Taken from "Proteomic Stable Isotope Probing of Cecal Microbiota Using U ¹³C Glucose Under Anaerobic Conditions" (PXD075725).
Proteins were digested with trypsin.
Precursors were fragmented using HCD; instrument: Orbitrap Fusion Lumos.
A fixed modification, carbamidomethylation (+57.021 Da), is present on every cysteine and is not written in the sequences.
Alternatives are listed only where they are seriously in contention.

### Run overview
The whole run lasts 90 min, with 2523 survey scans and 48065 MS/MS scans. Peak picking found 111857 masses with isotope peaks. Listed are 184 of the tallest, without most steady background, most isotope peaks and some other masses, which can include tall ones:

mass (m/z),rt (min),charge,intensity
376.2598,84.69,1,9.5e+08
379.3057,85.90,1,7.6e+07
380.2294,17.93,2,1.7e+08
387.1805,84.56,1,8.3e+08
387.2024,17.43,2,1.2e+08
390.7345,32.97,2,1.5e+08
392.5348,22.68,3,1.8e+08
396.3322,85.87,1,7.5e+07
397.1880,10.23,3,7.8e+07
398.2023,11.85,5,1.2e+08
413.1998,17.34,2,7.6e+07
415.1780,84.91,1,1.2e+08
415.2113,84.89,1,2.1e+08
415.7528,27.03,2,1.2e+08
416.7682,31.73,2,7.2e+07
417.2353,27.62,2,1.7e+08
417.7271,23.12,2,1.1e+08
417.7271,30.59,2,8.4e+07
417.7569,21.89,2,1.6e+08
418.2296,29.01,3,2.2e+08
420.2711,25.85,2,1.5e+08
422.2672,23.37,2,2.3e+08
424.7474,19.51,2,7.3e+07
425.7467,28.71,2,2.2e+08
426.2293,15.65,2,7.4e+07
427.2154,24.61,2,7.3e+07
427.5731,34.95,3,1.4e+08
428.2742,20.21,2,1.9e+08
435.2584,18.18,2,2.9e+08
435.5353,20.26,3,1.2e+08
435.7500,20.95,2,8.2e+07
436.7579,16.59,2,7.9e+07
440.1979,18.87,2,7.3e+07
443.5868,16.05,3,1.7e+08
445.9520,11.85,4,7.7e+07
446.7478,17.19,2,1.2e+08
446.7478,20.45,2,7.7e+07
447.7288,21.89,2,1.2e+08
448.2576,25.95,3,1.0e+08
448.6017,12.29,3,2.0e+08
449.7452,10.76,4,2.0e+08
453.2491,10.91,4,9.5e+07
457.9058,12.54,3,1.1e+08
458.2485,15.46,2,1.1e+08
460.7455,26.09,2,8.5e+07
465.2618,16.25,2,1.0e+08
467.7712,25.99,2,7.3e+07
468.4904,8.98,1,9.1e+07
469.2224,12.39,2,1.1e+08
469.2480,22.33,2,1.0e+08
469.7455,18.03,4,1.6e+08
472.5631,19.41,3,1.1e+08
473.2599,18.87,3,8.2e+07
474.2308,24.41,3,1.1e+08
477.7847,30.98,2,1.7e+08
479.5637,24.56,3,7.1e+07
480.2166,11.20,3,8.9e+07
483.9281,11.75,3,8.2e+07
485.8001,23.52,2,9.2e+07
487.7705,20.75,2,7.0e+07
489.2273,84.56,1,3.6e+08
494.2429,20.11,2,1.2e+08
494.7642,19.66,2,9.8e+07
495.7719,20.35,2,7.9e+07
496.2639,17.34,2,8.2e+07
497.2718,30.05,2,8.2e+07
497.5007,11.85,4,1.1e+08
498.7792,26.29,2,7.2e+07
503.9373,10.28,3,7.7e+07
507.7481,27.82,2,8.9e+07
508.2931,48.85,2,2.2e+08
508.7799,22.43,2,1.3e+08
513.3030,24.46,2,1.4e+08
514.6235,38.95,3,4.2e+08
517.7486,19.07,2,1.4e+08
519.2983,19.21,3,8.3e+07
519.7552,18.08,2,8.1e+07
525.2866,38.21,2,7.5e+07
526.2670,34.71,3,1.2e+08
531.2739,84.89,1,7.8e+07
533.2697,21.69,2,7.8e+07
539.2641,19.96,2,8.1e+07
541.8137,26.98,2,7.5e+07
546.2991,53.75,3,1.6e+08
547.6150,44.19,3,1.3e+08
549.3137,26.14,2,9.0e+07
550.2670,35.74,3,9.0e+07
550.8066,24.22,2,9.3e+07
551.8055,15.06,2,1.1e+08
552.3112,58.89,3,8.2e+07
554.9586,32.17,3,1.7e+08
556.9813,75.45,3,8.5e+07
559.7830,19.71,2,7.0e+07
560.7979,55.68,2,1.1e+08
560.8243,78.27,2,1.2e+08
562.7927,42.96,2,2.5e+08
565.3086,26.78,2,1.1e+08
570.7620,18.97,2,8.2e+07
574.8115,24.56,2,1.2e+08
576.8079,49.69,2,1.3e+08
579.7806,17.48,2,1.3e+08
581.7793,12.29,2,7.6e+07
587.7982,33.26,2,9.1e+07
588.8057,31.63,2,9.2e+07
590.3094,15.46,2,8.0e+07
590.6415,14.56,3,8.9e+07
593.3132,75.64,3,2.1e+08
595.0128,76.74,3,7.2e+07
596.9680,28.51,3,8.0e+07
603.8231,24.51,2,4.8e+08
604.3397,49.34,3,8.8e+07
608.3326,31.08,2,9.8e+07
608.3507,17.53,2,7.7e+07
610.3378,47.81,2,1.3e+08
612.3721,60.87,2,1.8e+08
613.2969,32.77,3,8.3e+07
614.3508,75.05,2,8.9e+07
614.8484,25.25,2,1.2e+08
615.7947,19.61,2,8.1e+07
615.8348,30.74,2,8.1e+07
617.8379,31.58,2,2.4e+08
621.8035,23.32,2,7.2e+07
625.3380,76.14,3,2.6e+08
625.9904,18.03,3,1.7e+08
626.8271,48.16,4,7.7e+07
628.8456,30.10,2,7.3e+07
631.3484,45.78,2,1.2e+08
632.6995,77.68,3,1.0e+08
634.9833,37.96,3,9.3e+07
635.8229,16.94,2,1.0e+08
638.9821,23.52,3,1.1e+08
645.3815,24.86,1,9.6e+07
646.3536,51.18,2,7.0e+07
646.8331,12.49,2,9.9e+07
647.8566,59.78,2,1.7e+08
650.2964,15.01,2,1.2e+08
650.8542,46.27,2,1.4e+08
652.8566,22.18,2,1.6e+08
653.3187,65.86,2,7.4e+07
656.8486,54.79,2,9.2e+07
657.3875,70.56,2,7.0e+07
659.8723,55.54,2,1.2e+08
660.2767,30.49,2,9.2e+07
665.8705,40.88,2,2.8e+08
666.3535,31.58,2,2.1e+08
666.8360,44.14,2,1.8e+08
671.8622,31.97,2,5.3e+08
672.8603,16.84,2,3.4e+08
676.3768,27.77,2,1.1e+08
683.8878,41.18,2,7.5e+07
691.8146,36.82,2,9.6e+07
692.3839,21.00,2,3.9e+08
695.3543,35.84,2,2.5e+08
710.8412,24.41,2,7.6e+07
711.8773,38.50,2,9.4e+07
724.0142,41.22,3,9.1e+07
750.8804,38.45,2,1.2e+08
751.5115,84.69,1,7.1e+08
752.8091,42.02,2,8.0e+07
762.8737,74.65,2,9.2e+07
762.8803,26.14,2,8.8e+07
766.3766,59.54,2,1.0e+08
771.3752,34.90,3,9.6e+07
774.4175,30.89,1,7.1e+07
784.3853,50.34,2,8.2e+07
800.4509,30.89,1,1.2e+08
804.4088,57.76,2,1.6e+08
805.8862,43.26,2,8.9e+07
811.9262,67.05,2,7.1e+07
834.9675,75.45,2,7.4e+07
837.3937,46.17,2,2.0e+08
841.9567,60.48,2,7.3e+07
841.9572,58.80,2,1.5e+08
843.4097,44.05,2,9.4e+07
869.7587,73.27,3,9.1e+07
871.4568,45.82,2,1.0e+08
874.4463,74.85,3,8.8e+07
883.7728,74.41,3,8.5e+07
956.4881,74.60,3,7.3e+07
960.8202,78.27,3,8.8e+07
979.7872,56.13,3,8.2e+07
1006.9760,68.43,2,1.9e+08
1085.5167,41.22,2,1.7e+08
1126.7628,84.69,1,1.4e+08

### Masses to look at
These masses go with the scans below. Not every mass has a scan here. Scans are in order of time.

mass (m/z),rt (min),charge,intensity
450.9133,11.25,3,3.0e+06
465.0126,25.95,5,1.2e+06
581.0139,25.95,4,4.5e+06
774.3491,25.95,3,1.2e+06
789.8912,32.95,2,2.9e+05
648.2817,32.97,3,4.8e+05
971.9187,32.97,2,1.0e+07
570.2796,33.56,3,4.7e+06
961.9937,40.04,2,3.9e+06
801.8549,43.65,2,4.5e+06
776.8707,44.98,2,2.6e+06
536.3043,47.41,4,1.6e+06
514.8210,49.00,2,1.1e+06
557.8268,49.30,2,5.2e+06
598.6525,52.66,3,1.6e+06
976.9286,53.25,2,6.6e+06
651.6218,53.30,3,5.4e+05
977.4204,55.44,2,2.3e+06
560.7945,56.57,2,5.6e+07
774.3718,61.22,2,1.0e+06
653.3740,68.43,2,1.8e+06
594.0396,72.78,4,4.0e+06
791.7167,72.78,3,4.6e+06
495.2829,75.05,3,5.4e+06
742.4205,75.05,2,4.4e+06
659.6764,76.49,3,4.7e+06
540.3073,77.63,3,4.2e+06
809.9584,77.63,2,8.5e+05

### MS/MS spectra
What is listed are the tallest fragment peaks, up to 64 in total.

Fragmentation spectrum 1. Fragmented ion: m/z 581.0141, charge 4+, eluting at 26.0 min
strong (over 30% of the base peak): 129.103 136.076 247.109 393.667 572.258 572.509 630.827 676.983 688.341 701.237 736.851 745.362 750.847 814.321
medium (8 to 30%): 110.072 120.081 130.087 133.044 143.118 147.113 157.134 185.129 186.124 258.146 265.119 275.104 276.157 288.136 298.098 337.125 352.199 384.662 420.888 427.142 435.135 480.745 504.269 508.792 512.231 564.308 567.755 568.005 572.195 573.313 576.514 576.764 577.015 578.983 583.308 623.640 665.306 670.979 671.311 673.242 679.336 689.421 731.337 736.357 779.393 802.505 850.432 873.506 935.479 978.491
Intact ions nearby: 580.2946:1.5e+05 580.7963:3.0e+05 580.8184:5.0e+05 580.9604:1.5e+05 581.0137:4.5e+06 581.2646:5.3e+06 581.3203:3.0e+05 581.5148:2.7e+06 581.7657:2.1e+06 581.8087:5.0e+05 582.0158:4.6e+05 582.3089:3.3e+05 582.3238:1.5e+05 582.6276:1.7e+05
Assignment: EYCHEINDDELRKDVEEK (very strong)
Matched peaks: 110.072 = imm. H, 129.103 = y1-H2O, 130.087 = y1-NH3, 133.044 = imm. C(cam), 136.076 = imm. Y, 147.113 = y1, 258.146 = y2-H2O, 265.119 = a2, 275.104 = b2-H2O, 276.157 = y2, 298.098 = int(CH), 420.888 = y10 3+, 427.142 = int(CHE), 435.135 = b3-H2O, 504.269 = y4, 508.792 = y8 2+, 564.308 = y9-H2O 2+, 572.195 = b4-H2O, 573.313 = y9 2+, 576.514 = prec-H2O 4+, 576.764 = prec-NH3 4+, 577.015 = prec-NH3 4+ 13C, 623.640 = y15 3+, 630.827 = y10 2+, 676.983 = y16 3+, 679.336 = y11-H2O 2+, 688.341 = y11 2+, 701.237 = b5-H2O, 731.337 = y17 3+, 736.357 = y12-H2O 2+, 736.851 = y12-NH3 2+, 745.362 = y12 2+, 814.321 = b6-H2O

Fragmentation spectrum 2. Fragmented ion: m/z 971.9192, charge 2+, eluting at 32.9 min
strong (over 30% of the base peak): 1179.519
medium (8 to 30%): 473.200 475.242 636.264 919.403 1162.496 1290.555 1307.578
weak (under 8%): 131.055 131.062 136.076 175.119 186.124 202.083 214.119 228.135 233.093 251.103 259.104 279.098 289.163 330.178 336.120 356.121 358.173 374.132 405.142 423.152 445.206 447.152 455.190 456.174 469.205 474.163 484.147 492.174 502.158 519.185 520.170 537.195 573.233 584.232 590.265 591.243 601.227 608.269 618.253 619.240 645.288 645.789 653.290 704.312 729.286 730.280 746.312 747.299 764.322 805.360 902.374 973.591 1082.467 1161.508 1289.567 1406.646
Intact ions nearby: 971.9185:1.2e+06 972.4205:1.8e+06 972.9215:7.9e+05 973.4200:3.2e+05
Assignment: YDGSNVQPYNTNDWNR (very strong)
Matched peaks: 136.076 = imm. Y, 175.119 = y1, 186.124 = int(NV-CO), 202.083 = int(SN), 214.119 = int(NV), 228.135 = int(VQ), 251.103 = a2, 259.104 = int(GSN), 279.098 = b2, 289.163 = y2, 336.120 = b3, 358.173 = int(GSNV), 374.132 = int(DGSN), 405.142 = b4-H2O, 423.152 = b4, 475.242 = y3, 519.185 = b5-H2O, 520.170 = b5-NH3, 537.195 = b5, 590.265 = y4, 608.269 = a6, 618.253 = b6-H2O, 619.240 = b6-NH3, 636.264 = b6, 645.288 = y10-H2O 2+, 645.789 = y10-H2O 2+ 13C, 704.312 = y5, 746.312 = b7-H2O, 747.299 = b7-NH3, 764.322 = b7, 805.360 = y6, 902.374 = y7-NH3, 919.403 = y7, 1082.467 = y8, 1161.508 = y9-H2O, 1162.496 = y9-NH3, 1179.519 = y9, 1289.567 = y10-H2O, 1290.555 = y10-NH3, 1307.578 = y10, 1406.646 = y11

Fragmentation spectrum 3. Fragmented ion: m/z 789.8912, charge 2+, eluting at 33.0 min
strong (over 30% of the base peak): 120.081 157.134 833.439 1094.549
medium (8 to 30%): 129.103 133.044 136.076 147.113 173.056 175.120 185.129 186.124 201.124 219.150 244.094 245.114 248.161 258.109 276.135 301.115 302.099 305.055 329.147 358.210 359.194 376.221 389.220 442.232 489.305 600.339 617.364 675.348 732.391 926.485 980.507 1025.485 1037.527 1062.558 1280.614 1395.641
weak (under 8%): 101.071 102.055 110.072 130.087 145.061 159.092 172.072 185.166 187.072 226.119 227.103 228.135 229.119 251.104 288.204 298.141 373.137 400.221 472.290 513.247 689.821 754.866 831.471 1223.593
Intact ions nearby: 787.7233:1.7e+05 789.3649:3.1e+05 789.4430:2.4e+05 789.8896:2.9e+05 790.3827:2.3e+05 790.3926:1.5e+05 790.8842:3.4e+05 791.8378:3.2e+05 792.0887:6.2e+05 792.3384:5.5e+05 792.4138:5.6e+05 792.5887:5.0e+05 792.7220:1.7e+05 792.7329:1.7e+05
Assignment: unassigned

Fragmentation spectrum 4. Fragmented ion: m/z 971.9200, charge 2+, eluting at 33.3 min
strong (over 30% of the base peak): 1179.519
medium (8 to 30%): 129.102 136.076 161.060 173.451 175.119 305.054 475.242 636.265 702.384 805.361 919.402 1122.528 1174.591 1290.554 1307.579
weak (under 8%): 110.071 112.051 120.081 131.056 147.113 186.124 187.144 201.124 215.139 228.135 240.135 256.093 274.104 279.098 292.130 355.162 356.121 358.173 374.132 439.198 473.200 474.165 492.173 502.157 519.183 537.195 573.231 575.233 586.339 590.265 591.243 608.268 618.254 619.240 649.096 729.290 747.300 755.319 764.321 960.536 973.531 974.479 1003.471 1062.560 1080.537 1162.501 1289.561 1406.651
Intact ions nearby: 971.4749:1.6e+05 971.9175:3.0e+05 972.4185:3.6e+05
Same precursor as scan 2 and at about the same time. Recurring here: that scan's y1, y3, y4, y6, y7, y9, y10 and y11.
Assignment: YDGSNVQPYNTNDWNR (very strong)
Matched peaks: 136.076 = imm. Y, 175.119 = y1, 228.135 = int(VQ), 279.098 = b2, 358.173 = int(GSNV), 374.132 = int(DGSN), 475.242 = y3, 519.183 = b5-H2O, 537.195 = b5, 590.265 = y4, 608.268 = a6, 618.254 = b6-H2O, 619.240 = b6-NH3, 636.265 = b6, 747.300 = b7-NH3, 764.321 = b7, 805.361 = y6, 919.402 = y7, 1162.501 = y9-NH3, 1179.519 = y9, 1289.561 = y10-H2O, 1290.554 = y10-NH3, 1307.579 = y10, 1406.651 = y11

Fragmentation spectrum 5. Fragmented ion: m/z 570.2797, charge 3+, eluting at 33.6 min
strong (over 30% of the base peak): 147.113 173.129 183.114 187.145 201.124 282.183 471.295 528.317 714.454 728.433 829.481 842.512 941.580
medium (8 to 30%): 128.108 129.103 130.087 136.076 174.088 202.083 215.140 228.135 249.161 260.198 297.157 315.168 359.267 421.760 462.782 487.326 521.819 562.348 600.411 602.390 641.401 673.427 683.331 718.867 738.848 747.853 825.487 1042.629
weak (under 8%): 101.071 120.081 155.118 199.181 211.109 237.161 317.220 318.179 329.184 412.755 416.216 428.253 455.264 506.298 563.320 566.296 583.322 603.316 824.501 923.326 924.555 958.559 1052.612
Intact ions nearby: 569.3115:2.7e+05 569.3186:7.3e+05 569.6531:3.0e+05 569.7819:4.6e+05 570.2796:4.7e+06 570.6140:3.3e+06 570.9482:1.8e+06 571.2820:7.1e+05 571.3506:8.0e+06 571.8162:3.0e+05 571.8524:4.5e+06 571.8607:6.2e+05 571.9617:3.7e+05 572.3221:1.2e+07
Assignment: TLECCSGDLADLKVK (very strong)
Matched peaks: 129.103 = y1-H2O, 130.087 = y1-NH3, 147.113 = y1, 187.145 = a2, 215.140 = b2, 602.390 = y5, 603.316 = y11 2+, 673.427 = y6, 683.331 = y12 2+, 738.848 = y13-H2O 2+, 747.853 = y13 2+, 923.326 = b8, 958.559 = y9

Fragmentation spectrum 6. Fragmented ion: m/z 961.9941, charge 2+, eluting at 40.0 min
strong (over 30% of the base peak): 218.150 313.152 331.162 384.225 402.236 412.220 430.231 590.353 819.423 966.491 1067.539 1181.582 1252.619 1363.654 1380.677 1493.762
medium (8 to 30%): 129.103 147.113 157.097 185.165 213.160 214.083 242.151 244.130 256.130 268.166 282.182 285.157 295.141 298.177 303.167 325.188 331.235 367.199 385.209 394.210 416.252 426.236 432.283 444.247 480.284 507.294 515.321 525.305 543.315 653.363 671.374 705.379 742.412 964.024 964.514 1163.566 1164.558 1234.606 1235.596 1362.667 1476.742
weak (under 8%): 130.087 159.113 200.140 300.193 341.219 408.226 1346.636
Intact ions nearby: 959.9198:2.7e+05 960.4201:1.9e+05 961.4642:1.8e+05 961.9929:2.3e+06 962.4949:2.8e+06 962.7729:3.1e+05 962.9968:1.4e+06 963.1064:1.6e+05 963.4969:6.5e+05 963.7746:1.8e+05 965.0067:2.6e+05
Assignment: VGSSVIQANTFNDGTTIAK (very strong)
Matched peaks: 129.103 = a2, 130.087 = y1-NH3, 147.113 = y1, 157.097 = b2, 185.165 = int(VI-CO), 200.140 = y2-H2O, 213.160 = int(VI), 218.150 = y2, 242.151 = int(IQ), 244.130 = b3, 282.182 = int(SVI-H2O), 300.193 = int(SVI), 303.167 = a4, 313.152 = b4-H2O, 331.162 = b4, 331.235 = y3, 341.219 = int(VIQ), 402.236 = a5, 412.220 = b5-H2O, 430.231 = b5, 432.283 = y4, 515.321 = y5-H2O, 525.305 = b6-H2O, 543.315 = b6, 590.353 = y6, 653.363 = b7-H2O, 671.374 = b7, 705.379 = y7, 742.412 = b8, 819.423 = y8, 966.491 = y9, 1067.539 = y10, 1163.566 = y11-H2O, 1164.558 = y11-NH3, 1181.582 = y11, 1234.606 = y12-H2O, 1235.596 = y12-NH3, 1252.619 = y12, 1362.667 = y13-H2O, 1363.654 = y13-NH3, 1380.677 = y13, 1476.742 = y14-NH3, 1493.762 = y14

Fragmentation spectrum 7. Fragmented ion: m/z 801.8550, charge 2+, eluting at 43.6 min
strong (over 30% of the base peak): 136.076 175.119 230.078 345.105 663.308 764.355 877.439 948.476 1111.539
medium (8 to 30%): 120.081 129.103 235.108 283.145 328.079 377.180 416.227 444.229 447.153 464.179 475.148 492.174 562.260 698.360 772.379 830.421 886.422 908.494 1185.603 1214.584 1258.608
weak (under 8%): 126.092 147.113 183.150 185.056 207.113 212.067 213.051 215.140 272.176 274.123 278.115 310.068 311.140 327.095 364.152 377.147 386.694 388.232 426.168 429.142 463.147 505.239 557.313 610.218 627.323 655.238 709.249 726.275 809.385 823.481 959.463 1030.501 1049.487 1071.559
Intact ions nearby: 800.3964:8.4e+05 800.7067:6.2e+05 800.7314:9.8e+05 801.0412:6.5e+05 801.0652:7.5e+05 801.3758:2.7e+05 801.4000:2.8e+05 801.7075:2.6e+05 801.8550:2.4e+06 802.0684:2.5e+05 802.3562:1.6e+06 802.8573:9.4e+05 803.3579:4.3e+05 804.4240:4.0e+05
Assignment: DNDFYALTTGQSDR (very strong)
Matched peaks: 120.081 = imm. F, 136.076 = imm. Y, 175.119 = y1, 207.113 = int(YA-CO), 212.067 = b2-H2O, 213.051 = b2-NH3, 215.140 = int(LT), 230.078 = b2, 235.108 = int(YA), 283.145 = int(FY-CO), 311.140 = int(FY), 327.095 = b3-H2O, 328.079 = b3-NH3, 345.105 = b3, 377.147 = int(NDF), 377.180 = y3, 426.168 = int(DFY), 464.179 = a4, 475.148 = b4-NH3, 492.174 = b4, 505.239 = y4, 562.260 = y5, 655.238 = b5, 663.308 = y6, 709.249 = b6-NH3, 726.275 = b6, 764.355 = y7, 877.439 = y8, 948.476 = y9, 1111.539 = y10, 1258.608 = y11

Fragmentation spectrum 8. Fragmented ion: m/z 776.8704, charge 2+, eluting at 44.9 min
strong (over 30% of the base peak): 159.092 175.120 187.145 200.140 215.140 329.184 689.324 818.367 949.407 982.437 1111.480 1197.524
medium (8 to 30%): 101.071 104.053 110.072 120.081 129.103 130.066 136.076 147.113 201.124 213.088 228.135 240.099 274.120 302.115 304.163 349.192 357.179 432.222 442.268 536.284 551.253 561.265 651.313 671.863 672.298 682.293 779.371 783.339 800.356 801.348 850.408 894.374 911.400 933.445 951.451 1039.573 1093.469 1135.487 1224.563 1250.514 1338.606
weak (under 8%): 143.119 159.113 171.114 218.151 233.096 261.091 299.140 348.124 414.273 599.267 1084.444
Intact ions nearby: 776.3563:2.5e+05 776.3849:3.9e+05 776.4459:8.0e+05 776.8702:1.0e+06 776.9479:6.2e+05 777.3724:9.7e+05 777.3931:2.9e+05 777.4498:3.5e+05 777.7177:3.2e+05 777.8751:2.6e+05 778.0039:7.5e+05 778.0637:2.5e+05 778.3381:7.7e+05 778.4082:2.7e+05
Assignment: TLNIEAQTMSDMAK (very strong)
Matched peaks: 101.071 = imm. Q, 104.053 = imm. M, 129.103 = y1-H2O, 147.113 = y1, 187.145 = a2, 200.140 = y2-H2O, 201.124 = y2-NH3, 215.140 = b2, 218.151 = y2, 329.184 = b3, 349.192 = y3, 357.179 = int(NIE), 414.273 = a4, 442.268 = b4, 551.253 = y5, 682.293 = y6, 783.339 = y7, 894.374 = y8-NH3, 911.400 = y8, 982.437 = y9, 1093.469 = y10-H2O, 1111.480 = y10, 1224.563 = y11, 1338.606 = y12

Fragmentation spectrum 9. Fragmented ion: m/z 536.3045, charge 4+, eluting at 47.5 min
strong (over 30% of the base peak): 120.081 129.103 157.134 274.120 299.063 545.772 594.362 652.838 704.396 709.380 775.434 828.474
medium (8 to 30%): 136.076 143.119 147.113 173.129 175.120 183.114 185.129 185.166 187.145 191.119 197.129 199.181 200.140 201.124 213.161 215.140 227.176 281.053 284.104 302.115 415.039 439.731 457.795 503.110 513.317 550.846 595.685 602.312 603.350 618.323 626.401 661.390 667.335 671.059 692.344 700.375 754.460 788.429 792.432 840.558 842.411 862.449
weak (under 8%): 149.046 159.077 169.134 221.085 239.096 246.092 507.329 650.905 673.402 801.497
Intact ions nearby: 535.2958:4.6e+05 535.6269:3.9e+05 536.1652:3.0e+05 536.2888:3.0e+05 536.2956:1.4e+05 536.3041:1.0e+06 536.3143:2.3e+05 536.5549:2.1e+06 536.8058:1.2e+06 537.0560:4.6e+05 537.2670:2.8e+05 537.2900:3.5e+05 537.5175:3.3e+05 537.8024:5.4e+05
Assignment: MNLKPEEISSVIKEQIKR (very strong)
Matched peaks: 175.120 = y1, 200.140 = y3-NH3 2+, 246.092 = b2, 457.795 = y7 2+, 507.329 = y8 2+, 550.846 = y9 2+, 594.362 = y10 2+, 650.905 = y11 2+, 671.059 = y17 3+, 673.402 = y5, 801.497 = y6, 828.474 = y14 2+, 842.411 = b7

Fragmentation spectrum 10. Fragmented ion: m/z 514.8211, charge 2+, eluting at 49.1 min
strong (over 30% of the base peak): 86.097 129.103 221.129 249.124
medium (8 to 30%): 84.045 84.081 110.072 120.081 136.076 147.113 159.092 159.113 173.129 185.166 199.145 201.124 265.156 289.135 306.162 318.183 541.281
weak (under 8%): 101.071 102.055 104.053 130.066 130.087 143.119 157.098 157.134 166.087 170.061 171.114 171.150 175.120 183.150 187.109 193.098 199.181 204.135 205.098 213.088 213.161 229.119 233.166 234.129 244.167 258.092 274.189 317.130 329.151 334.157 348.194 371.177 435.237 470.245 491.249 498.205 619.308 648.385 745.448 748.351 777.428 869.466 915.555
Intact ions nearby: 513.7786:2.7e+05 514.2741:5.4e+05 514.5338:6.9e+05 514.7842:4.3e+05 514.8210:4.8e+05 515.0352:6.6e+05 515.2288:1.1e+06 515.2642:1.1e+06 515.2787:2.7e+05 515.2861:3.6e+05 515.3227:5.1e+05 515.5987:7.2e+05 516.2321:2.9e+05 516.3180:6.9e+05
Assignment: IGIDGVILTK (strong)
Matched peaks: 84.081 = imm. K-NH3, 86.097 = imm. L/I, 129.103 = y1-H2O, 130.087 = y1-NH3, 143.119 = a2, 147.113 = y1, 171.114 = b2, 745.448 = y7, 915.555 = y9

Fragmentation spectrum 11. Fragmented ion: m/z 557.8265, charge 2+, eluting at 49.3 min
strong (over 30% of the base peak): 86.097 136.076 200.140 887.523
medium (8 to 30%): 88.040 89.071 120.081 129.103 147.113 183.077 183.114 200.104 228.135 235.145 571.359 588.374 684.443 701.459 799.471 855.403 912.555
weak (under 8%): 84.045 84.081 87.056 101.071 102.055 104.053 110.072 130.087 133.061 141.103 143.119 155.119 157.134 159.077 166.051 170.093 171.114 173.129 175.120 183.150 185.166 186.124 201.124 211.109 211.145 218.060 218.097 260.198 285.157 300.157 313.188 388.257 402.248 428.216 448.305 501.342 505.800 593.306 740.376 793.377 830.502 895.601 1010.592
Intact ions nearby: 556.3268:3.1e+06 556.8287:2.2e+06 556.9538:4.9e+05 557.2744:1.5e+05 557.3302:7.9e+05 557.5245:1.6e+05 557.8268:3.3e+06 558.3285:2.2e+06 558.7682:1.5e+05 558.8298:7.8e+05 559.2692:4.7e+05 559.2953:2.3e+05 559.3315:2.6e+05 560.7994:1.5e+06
Assignment: NLGELSLQLK (very strong)
Matched peaks: 84.045 = imm. E-H2O, 84.081 = imm. K-NH3, 86.097 = imm. L/I, 87.056 = a1, 101.071 = imm. Q, 102.055 = imm. E, 129.103 = y1-H2O, 130.087 = y1-NH3, 143.119 = int(LG-CO), 147.113 = y1, 171.114 = int(LG), 173.129 = int(LS-CO), 183.114 = int(LS-H2O), 200.140 = a2, 201.124 = int(LS), 211.109 = b2-NH3, 228.135 = b2, 260.198 = y2, 285.157 = b3, 300.157 = int(LGE), 388.257 = y3, 501.342 = y4, 588.374 = y5, 701.459 = y6, 830.502 = y7, 887.523 = y8
Probable co-eluting peptide: AQLDIPSIVR/2 at m/z 556.33, with 175.120 = y1, 200.104 = b2, 313.188 = b3, 428.216 = b4, 571.359 = y5, 684.443 = y6, 799.471 = y7, 912.555 = y8

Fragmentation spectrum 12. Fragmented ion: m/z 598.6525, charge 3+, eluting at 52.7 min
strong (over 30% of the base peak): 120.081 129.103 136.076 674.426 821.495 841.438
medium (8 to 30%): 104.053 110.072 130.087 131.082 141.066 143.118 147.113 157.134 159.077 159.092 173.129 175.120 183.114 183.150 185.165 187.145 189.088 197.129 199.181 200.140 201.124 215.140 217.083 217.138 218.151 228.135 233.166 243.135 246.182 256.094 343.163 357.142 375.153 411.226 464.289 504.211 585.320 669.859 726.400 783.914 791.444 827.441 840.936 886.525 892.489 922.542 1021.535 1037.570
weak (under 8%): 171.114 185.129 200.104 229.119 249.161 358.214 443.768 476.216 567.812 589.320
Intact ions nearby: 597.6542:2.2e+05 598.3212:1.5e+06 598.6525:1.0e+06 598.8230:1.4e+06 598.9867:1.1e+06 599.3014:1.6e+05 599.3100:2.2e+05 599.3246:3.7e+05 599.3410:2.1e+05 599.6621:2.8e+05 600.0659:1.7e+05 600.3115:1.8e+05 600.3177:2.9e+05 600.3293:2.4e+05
Assignment: INDLGFIETPYREVK (very strong)
Matched peaks: 120.081 = imm. F, 129.103 = y1-H2O, 130.087 = y1-NH3, 136.076 = imm. Y, 147.113 = y1, 200.140 = a2, 228.135 = b2, 246.182 = y2, 343.163 = b3, 567.812 = y9 2+, 669.859 = y11 2+, 726.400 = y12 2+, 783.914 = y13 2+, 791.444 = y6, 840.936 = y14 2+, 841.438 = y14 2+ 13C, 892.489 = y7, 1021.535 = y8
Probable co-eluting peptide: GTDTFPIFVAK/2 at m/z 598.32, with 159.077 = b2, 218.151 = y2, 375.153 = b4, 464.289 = y4, 674.426 = y6, 821.495 = y7, 922.542 = y8, 1037.570 = y9

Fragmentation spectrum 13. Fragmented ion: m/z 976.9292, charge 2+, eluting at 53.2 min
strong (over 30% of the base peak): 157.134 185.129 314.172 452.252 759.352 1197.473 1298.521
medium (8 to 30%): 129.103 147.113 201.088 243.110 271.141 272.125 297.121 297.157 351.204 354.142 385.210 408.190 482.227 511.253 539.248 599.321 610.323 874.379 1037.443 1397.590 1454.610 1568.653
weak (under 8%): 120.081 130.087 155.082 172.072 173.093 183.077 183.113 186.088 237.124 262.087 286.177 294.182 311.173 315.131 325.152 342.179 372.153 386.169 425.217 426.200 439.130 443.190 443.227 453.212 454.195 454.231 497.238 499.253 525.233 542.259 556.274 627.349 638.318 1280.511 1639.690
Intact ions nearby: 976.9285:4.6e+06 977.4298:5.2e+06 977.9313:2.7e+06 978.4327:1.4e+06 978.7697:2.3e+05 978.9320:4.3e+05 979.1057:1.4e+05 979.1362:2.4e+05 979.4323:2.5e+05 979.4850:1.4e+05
Assignment: IAEANGVTCYDCFTGFK (very strong)
Matched peaks: 120.081 = imm. F, 129.103 = y1-H2O, 130.087 = y1-NH3, 147.113 = y1, 157.134 = a2, 172.072 = int(NG), 173.093 = int(AE-CO), 183.077 = int(AE-H2O), 185.129 = b2, 186.088 = int(AN), 201.088 = int(AE), 243.110 = int(ANG), 262.087 = int(TC), 271.141 = int(NGV), 272.125 = int(AEA), 286.177 = a3, 294.182 = y2, 297.121 = int(EAN-H2O), 314.172 = b3, 315.131 = int(EAN), 342.179 = int(ANGV), 351.204 = y3, 372.153 = int(EANG), 385.210 = b4, 386.169 = int(AEAN), 439.130 = int(CYD), 452.252 = y4, 453.212 = int(FTGF), 482.227 = b5-NH3, 499.253 = b5, 539.248 = b6-NH3, 556.274 = b6, 599.321 = y5, 638.318 = b7-NH3, 759.352 = y6, 874.379 = y7, 1037.443 = y8, 1197.473 = y9, 1280.511 = y10-H2O, 1298.521 = y10, 1397.590 = y11, 1454.610 = y12, 1568.653 = y13, 1639.690 = y14

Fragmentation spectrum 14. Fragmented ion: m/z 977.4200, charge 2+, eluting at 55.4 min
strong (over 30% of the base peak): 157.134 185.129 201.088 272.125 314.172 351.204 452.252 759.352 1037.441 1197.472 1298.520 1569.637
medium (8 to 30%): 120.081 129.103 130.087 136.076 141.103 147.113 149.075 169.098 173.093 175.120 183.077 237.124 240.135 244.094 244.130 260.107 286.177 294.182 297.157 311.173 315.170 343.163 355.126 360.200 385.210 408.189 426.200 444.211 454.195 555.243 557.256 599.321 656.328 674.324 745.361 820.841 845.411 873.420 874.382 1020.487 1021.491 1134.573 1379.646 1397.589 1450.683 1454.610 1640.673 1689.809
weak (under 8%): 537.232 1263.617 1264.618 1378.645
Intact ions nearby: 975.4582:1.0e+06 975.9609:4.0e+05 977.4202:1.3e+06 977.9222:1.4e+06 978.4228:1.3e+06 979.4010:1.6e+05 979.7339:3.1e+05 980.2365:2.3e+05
Relative to scan 13, the neutral mass is about 0.98 Da heavier. Recurring here: scan 13's y5, y6, y7, y8, y9, y10, y11 and y12. Shifted by that mass: that scan's b6 to 557.256, y13 to 1569.637, y14 to 1640.673.
Assignment: IAEAN[Deamidated]GVTCYDCFTGFK (very strong)
Matched peaks: 120.081 = imm. F, 129.103 = y1-H2O, 130.087 = y1-NH3, 136.076 = imm. Y, 147.113 = y1, 157.134 = a2, 173.093 = int(AE-CO), 183.077 = int(AE-H2O), 185.129 = b2, 201.088 = int(AE), 244.094 = int(AN[Deamidated]G), 272.125 = int(AEA), 286.177 = a3, 294.182 = y2, 314.172 = b3, 343.163 = int(AN[Deamidated]GV), 351.204 = y3, 385.210 = b4, 452.252 = y4, 557.256 = b6, 599.321 = y5, 656.328 = b7, 759.352 = y6, 820.841 = y14 2+, 874.382 = y7, 1037.441 = y8, 1197.472 = y9, 1298.520 = y10, 1397.589 = y11, 1454.610 = y12, 1569.637 = y13, 1640.673 = y14

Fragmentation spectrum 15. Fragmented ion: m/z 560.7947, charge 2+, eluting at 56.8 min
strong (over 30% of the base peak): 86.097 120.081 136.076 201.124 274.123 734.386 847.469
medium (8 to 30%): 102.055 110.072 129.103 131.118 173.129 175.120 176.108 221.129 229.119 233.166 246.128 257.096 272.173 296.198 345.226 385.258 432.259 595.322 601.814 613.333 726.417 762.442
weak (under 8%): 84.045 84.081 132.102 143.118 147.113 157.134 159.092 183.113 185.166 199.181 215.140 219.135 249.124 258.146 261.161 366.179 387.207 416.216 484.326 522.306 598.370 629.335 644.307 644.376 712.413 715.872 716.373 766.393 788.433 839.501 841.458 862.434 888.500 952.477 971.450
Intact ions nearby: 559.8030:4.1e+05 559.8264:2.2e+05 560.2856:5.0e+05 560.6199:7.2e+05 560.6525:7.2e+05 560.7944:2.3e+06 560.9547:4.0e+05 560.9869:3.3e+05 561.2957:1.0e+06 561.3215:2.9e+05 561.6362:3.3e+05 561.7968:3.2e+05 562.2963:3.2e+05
Assignment: LCIPDRIFS (very weak)
Matched peaks: 86.097 = imm. L/I, 120.081 = imm. F, 233.166 = int(IF-CO), 246.128 = a2, 261.161 = int(IF), 274.123 = b2, 387.207 = b3, 522.306 = y4, 716.373 = y6-H2O, 734.386 = y6, 847.469 = y7

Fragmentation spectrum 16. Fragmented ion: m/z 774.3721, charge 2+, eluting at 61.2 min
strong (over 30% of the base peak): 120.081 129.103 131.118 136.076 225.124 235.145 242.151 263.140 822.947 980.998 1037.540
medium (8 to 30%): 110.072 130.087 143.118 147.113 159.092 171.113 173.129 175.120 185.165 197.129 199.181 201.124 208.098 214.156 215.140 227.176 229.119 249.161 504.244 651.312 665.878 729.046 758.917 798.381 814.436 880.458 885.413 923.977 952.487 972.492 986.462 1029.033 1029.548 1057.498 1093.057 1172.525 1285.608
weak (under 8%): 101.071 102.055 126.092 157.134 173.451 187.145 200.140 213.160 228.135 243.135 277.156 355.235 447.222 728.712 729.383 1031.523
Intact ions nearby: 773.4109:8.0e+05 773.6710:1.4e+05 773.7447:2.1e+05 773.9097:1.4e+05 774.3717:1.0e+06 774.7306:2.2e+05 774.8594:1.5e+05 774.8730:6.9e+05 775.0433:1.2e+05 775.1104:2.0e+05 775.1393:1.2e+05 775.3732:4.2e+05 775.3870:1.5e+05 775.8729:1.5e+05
Assignment: VYIDATSFFGGNEK (very strong)
Matched peaks: 102.055 = imm. E, 120.081 = imm. F, 129.103 = y1-H2O, 130.087 = y1-NH3, 136.076 = imm. Y, 147.113 = y1, 235.145 = a2, 263.140 = b2, 447.222 = y4, 504.244 = y5, 651.312 = y6, 798.381 = y7, 885.413 = y8, 986.462 = y9, 1057.498 = y10, 1172.525 = y11, 1285.608 = y12

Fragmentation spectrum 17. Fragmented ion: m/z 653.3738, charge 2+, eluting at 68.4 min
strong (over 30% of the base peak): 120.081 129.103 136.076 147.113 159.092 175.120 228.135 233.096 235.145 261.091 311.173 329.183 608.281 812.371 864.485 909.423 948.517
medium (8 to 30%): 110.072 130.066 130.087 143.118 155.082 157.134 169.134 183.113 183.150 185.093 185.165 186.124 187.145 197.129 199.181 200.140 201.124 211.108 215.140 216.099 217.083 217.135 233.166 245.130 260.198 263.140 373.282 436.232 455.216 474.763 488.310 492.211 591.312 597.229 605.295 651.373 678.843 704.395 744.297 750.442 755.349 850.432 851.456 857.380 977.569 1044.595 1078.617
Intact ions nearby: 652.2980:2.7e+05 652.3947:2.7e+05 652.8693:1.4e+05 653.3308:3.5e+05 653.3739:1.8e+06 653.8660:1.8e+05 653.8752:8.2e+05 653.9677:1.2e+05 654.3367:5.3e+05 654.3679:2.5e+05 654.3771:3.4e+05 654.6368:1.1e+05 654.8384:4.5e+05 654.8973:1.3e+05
Assignment: INTINVYDILK (very strong)
Matched peaks: 129.103 = y1-H2O, 130.087 = y1-NH3, 136.076 = imm. Y, 147.113 = y1, 200.140 = a2, 211.108 = b2-NH3, 228.135 = b2, 260.198 = y2, 311.173 = b3-H2O, 329.183 = b3, 373.282 = y3, 488.310 = y4, 492.211 = int(NVYD), 651.373 = y5, 750.442 = y6, 864.485 = y7, 977.569 = y8, 1078.617 = y9

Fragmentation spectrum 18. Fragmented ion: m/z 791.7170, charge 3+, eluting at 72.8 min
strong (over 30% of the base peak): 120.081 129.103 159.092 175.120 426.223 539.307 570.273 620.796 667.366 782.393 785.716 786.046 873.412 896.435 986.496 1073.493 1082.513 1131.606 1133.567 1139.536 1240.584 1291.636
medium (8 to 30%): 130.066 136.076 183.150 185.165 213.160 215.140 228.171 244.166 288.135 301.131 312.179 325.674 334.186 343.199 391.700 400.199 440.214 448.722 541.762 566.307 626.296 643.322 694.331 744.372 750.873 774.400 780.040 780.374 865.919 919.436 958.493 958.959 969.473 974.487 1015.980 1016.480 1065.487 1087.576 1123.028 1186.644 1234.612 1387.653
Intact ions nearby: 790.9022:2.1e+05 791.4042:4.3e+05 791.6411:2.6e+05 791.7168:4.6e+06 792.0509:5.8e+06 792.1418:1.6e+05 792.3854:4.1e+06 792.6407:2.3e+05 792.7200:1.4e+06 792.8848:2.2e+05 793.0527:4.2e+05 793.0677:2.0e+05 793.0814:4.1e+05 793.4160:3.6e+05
Assignment: KVDNWTEIFTGWNDQLNHR (very strong)
Matched peaks: 120.081 = imm. F, 159.092 = imm. W, 175.120 = y1, 228.171 = b2, 288.135 = int(WT), 301.131 = int(NW), 312.179 = y2, 325.674 = y5-NH3 2+, 334.186 = y5 2+, 343.199 = b3, 391.700 = y6 2+, 426.223 = y3, 440.214 = b4-NH3, 448.722 = y7 2+, 539.307 = y4, 541.762 = y8 2+, 570.273 = y9 2+, 620.796 = y10 2+, 626.296 = b5-NH3, 643.322 = b5, 667.366 = y5, 694.331 = y11 2+, 744.372 = b6, 750.873 = y12 2+, 782.393 = y6, 785.716 = prec-H2O 3+, 786.046 = prec-NH3 3+, 865.919 = y14 2+, 873.412 = b7, 896.435 = y7, 958.959 = y15 2+, 969.473 = b8-NH3, 986.496 = b8, 1015.980 = y16 2+, 1016.480 = y16 2+ 13C, 1065.487 = y8-NH3, 1073.493 = y17 2+, 1082.513 = y8, 1123.028 = y18 2+, 1133.567 = b9, 1139.536 = y9, 1234.612 = b10, 1240.584 = y10, 1291.636 = b11, 1387.653 = y11

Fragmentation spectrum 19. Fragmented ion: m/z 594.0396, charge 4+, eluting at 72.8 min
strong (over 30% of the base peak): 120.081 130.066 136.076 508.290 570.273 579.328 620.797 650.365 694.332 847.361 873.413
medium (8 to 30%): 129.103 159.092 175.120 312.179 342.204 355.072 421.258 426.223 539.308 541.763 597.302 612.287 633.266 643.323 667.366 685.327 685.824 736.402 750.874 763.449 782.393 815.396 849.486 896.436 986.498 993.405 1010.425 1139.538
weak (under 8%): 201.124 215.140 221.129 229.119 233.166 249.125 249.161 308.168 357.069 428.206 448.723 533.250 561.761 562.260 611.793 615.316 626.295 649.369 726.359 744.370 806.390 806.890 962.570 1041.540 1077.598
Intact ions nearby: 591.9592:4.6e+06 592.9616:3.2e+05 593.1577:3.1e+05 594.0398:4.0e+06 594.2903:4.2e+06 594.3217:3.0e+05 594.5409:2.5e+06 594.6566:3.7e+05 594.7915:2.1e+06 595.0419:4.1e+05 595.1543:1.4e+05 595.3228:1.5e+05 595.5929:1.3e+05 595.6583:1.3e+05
The same neutral mass as scan 18, at another charge and at about the same time. The peaks in common include that scan's y7, y7 2+, y8 2+, y9, y9 2+, y10 2+, y11 2+ and y12 2+.
Assignment: KVDNWTEIFTGWNDQLNHR (very strong)
Matched peaks: 120.081 = imm. F, 159.092 = imm. W, 175.120 = y1, 221.129 = int(FT-CO), 249.125 = int(FT), 312.179 = y2, 426.223 = y3, 428.206 = b7-H2O 2+, 448.723 = y7 2+, 533.250 = y8-NH3 2+, 539.308 = y4, 541.763 = y8 2+, 561.761 = y9-NH3 2+, 562.260 = y9-NH3 2+ 13C, 570.273 = y9 2+, 611.793 = y10-H2O 2+, 612.287 = y10-NH3 2+, 620.797 = y10 2+, 626.295 = b5-NH3, 643.323 = b5, 667.366 = y5, 685.327 = y11-H2O 2+, 685.824 = y11-NH3 2+, 694.332 = y11 2+, 726.359 = b6-H2O, 744.370 = b6, 750.874 = y12 2+, 782.393 = y6, 806.390 = y13-H2O 2+, 806.890 = y13-NH3 2+, 815.396 = y13 2+, 873.413 = b7, 896.436 = y7, 986.498 = b8, 1139.538 = y9

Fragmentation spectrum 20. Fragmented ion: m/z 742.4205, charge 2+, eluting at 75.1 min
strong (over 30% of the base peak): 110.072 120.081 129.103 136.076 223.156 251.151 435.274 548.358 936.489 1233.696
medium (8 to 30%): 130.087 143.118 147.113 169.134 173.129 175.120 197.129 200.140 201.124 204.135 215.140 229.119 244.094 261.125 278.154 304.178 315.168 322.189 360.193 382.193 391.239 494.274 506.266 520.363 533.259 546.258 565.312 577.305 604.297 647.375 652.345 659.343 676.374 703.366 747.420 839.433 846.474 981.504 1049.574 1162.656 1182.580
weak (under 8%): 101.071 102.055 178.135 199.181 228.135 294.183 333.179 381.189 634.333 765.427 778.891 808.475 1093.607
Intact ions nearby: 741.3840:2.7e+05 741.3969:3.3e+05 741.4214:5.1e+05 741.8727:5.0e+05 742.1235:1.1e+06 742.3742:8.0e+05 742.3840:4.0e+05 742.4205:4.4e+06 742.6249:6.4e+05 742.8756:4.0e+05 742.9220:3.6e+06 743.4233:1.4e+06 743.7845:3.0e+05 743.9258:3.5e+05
Assignment: HLALLPYVADLMK (very strong)
Matched peaks: 110.072 = imm. H, 129.103 = y1-H2O, 130.087 = y1-NH3, 136.076 = imm. Y, 147.113 = y1, 201.124 = int(DL-CO), 223.156 = a2, 229.119 = int(DL), 251.151 = b2, 261.125 = y2-NH3, 278.154 = y2, 304.178 = b3-H2O, 322.189 = b3, 360.193 = int(PYV), 391.239 = y3, 435.274 = b4, 506.266 = y4, 520.363 = a5, 546.258 = int(PYVAD), 548.358 = b5, 577.305 = y5, 659.343 = y6-NH3, 676.374 = y6, 808.475 = b7, 839.433 = y7, 936.489 = y8, 1049.574 = y9, 1093.607 = b10, 1162.656 = y10, 1233.696 = y11

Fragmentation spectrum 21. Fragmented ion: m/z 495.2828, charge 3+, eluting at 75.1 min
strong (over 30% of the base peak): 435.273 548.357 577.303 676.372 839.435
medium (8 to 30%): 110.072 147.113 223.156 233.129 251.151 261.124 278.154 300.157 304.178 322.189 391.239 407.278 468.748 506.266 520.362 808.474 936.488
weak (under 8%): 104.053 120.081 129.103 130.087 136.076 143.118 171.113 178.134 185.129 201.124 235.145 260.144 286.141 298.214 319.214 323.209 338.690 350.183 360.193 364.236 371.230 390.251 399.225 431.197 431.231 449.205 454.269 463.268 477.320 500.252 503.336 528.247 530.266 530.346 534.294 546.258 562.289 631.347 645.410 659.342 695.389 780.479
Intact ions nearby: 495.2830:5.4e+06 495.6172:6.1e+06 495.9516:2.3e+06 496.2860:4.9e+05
Same neutral mass as scan 20, in a different charge state and at about the same time. Recurring here: that scan's y1, y2, y3, y4, y5, y6, y7 and y8.
Assignment: HLALLPYVADLMK (very strong)
Matched peaks: 104.053 = imm. M, 110.072 = imm. H, 129.103 = y1-H2O, 130.087 = y1-NH3, 136.076 = imm. Y, 143.118 = int(VA-CO), 147.113 = y1, 171.113 = int(VA), 185.129 = int(LA), 223.156 = a2, 251.151 = b2, 260.144 = y2-H2O, 261.124 = y2-NH3, 278.154 = y2, 286.141 = int(VAD), 298.214 = int(LAL), 300.157 = int(ADL), 304.178 = b3-H2O, 322.189 = b3, 323.209 = b6 2+, 338.690 = y6 2+, 360.193 = int(PYV), 391.239 = y3, 399.225 = int(VADL), 407.278 = a4, 431.197 = int(ADLM), 431.231 = int(PYVA), 435.273 = b4, 449.205 = int(YVAD), 468.748 = y8 2+, 506.266 = y4, 520.362 = a5, 530.346 = b5-H2O, 546.258 = int(PYVAD), 548.357 = b5, 577.303 = y5, 645.410 = b6, 659.342 = y6-NH3, 676.372 = y6, 780.479 = a7, 808.474 = b7, 839.435 = y7, 936.488 = y8

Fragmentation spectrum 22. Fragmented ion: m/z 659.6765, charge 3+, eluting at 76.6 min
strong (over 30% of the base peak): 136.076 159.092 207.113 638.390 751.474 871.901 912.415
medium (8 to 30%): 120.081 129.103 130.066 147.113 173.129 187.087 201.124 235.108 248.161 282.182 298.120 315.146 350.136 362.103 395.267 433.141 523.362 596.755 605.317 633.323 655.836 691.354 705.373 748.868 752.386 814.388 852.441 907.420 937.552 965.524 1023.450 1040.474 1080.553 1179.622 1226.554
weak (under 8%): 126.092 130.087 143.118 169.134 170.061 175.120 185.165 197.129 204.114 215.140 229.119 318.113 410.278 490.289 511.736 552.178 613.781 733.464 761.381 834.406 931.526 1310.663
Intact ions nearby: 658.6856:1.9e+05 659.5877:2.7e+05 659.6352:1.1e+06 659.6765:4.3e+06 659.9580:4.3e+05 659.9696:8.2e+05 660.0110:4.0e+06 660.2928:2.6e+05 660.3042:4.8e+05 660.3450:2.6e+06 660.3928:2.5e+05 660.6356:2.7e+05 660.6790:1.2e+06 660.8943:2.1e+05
Assignment: DLKPALIWQCFDEITK (very strong)
Matched peaks: 120.081 = imm. F, 129.103 = y1-H2O, 130.087 = y1-NH3, 147.113 = y1, 159.092 = imm. W, 201.124 = a2, 229.119 = b2, 248.161 = y2, 282.182 = int(PAL), 395.267 = int(PALI), 410.278 = int(LKPA), 490.289 = y4, 511.736 = y8-H2O 2+, 552.178 = int(CFDE), 605.317 = y5, 613.781 = y9 2+, 638.390 = b6, 733.464 = b7-H2O, 751.474 = b7, 752.386 = y6, 912.415 = y7, 937.552 = b8, 1023.450 = y8-NH3, 1040.474 = y8, 1226.554 = y9

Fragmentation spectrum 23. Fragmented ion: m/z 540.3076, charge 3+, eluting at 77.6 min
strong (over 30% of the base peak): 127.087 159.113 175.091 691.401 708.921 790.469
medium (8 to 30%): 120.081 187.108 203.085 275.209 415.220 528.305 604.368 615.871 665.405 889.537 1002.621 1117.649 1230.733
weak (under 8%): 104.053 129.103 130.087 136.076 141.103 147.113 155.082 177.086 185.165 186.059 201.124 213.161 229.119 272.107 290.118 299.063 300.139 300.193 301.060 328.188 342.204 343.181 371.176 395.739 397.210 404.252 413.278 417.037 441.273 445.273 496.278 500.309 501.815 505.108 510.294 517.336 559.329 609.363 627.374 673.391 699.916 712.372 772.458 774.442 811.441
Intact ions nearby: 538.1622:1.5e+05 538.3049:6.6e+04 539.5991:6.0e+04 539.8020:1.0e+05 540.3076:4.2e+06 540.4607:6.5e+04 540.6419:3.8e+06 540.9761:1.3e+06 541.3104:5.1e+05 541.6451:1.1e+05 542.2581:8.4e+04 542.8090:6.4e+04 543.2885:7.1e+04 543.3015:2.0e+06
Assignment: AMSVLDLVVSSLEKK (very strong)
Matched peaks: 104.053 = imm. M, 129.103 = y1-H2O, 130.087 = y1-NH3, 147.113 = y1, 159.113 = int(SV-CO), 175.091 = a2, 185.165 = int(VL-CO), 187.108 = int(SV), 201.124 = int(SL), 203.085 = b2, 213.161 = int(VL), 229.119 = int(LD), 272.107 = b3-H2O, 275.209 = y2, 290.118 = b3, 300.193 = int(SVL), 328.188 = int(VLD), 342.204 = int(LDL), 371.176 = b4-H2O, 395.739 = y7 2+, 404.252 = y3, 415.220 = int(SVLD), 441.273 = int(VLDL), 445.273 = y8 2+, 500.309 = y4-NH3, 501.815 = y9 2+, 517.336 = y4, 559.329 = y10 2+, 604.368 = y5, 615.871 = y11 2+, 665.405 = y12 2+, 673.391 = y6-H2O, 691.401 = y6, 699.916 = y13-H2O 2+, 708.921 = y13 2+, 712.372 = b7-H2O, 772.458 = y7-H2O, 774.442 = y14 2+, 790.469 = y7, 811.441 = b8-H2O, 889.537 = y8, 1002.621 = y9, 1117.649 = y10, 1230.733 = y11

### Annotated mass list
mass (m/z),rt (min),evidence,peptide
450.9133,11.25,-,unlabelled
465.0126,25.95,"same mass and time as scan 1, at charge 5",EYCHEINDDELRKDVEEK
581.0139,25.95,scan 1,EYCHEINDDELRKDVEEK
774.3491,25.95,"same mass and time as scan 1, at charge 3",EYCHEINDDELRKDVEEK
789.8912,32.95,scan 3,unlabelled
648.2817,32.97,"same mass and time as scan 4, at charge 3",YDGSNVQPYNTNDWNR
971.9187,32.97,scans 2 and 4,YDGSNVQPYNTNDWNR
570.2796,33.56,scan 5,TLECCSGDLADLKVK
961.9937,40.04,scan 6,VGSSVIQANTFNDGTTIAK
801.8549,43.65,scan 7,DNDFYALTTGQSDR
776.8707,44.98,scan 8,TLNIEAQTMSDMAK
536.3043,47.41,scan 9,MNLKPEEISSVIKEQIKR
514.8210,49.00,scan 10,IGIDGVILTK
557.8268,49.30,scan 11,NLGELSLQLK
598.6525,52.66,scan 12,INDLGFIETPYREVK
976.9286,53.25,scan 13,IAEANGVTCYDCFTGFK
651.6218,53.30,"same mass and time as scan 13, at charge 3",IAEANGVTCYDCFTGFK
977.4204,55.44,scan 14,IAEAN[Deamidated]GVTCYDCFTGFK
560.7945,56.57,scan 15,LCIPDRIFS (only a guess)
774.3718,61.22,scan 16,VYIDATSFFGGNEK
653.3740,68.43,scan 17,INTINVYDILK
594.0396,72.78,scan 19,KVDNWTEIFTGWNDQLNHR
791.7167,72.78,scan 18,KVDNWTEIFTGWNDQLNHR
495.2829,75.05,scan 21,HLALLPYVADLMK
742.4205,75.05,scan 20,HLALLPYVADLMK
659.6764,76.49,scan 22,DLKPALIWQCFDEITK
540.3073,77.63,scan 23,AMSVLDLVVSSLEKK
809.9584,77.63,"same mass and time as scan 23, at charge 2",AMSVLDLVVSSLEKK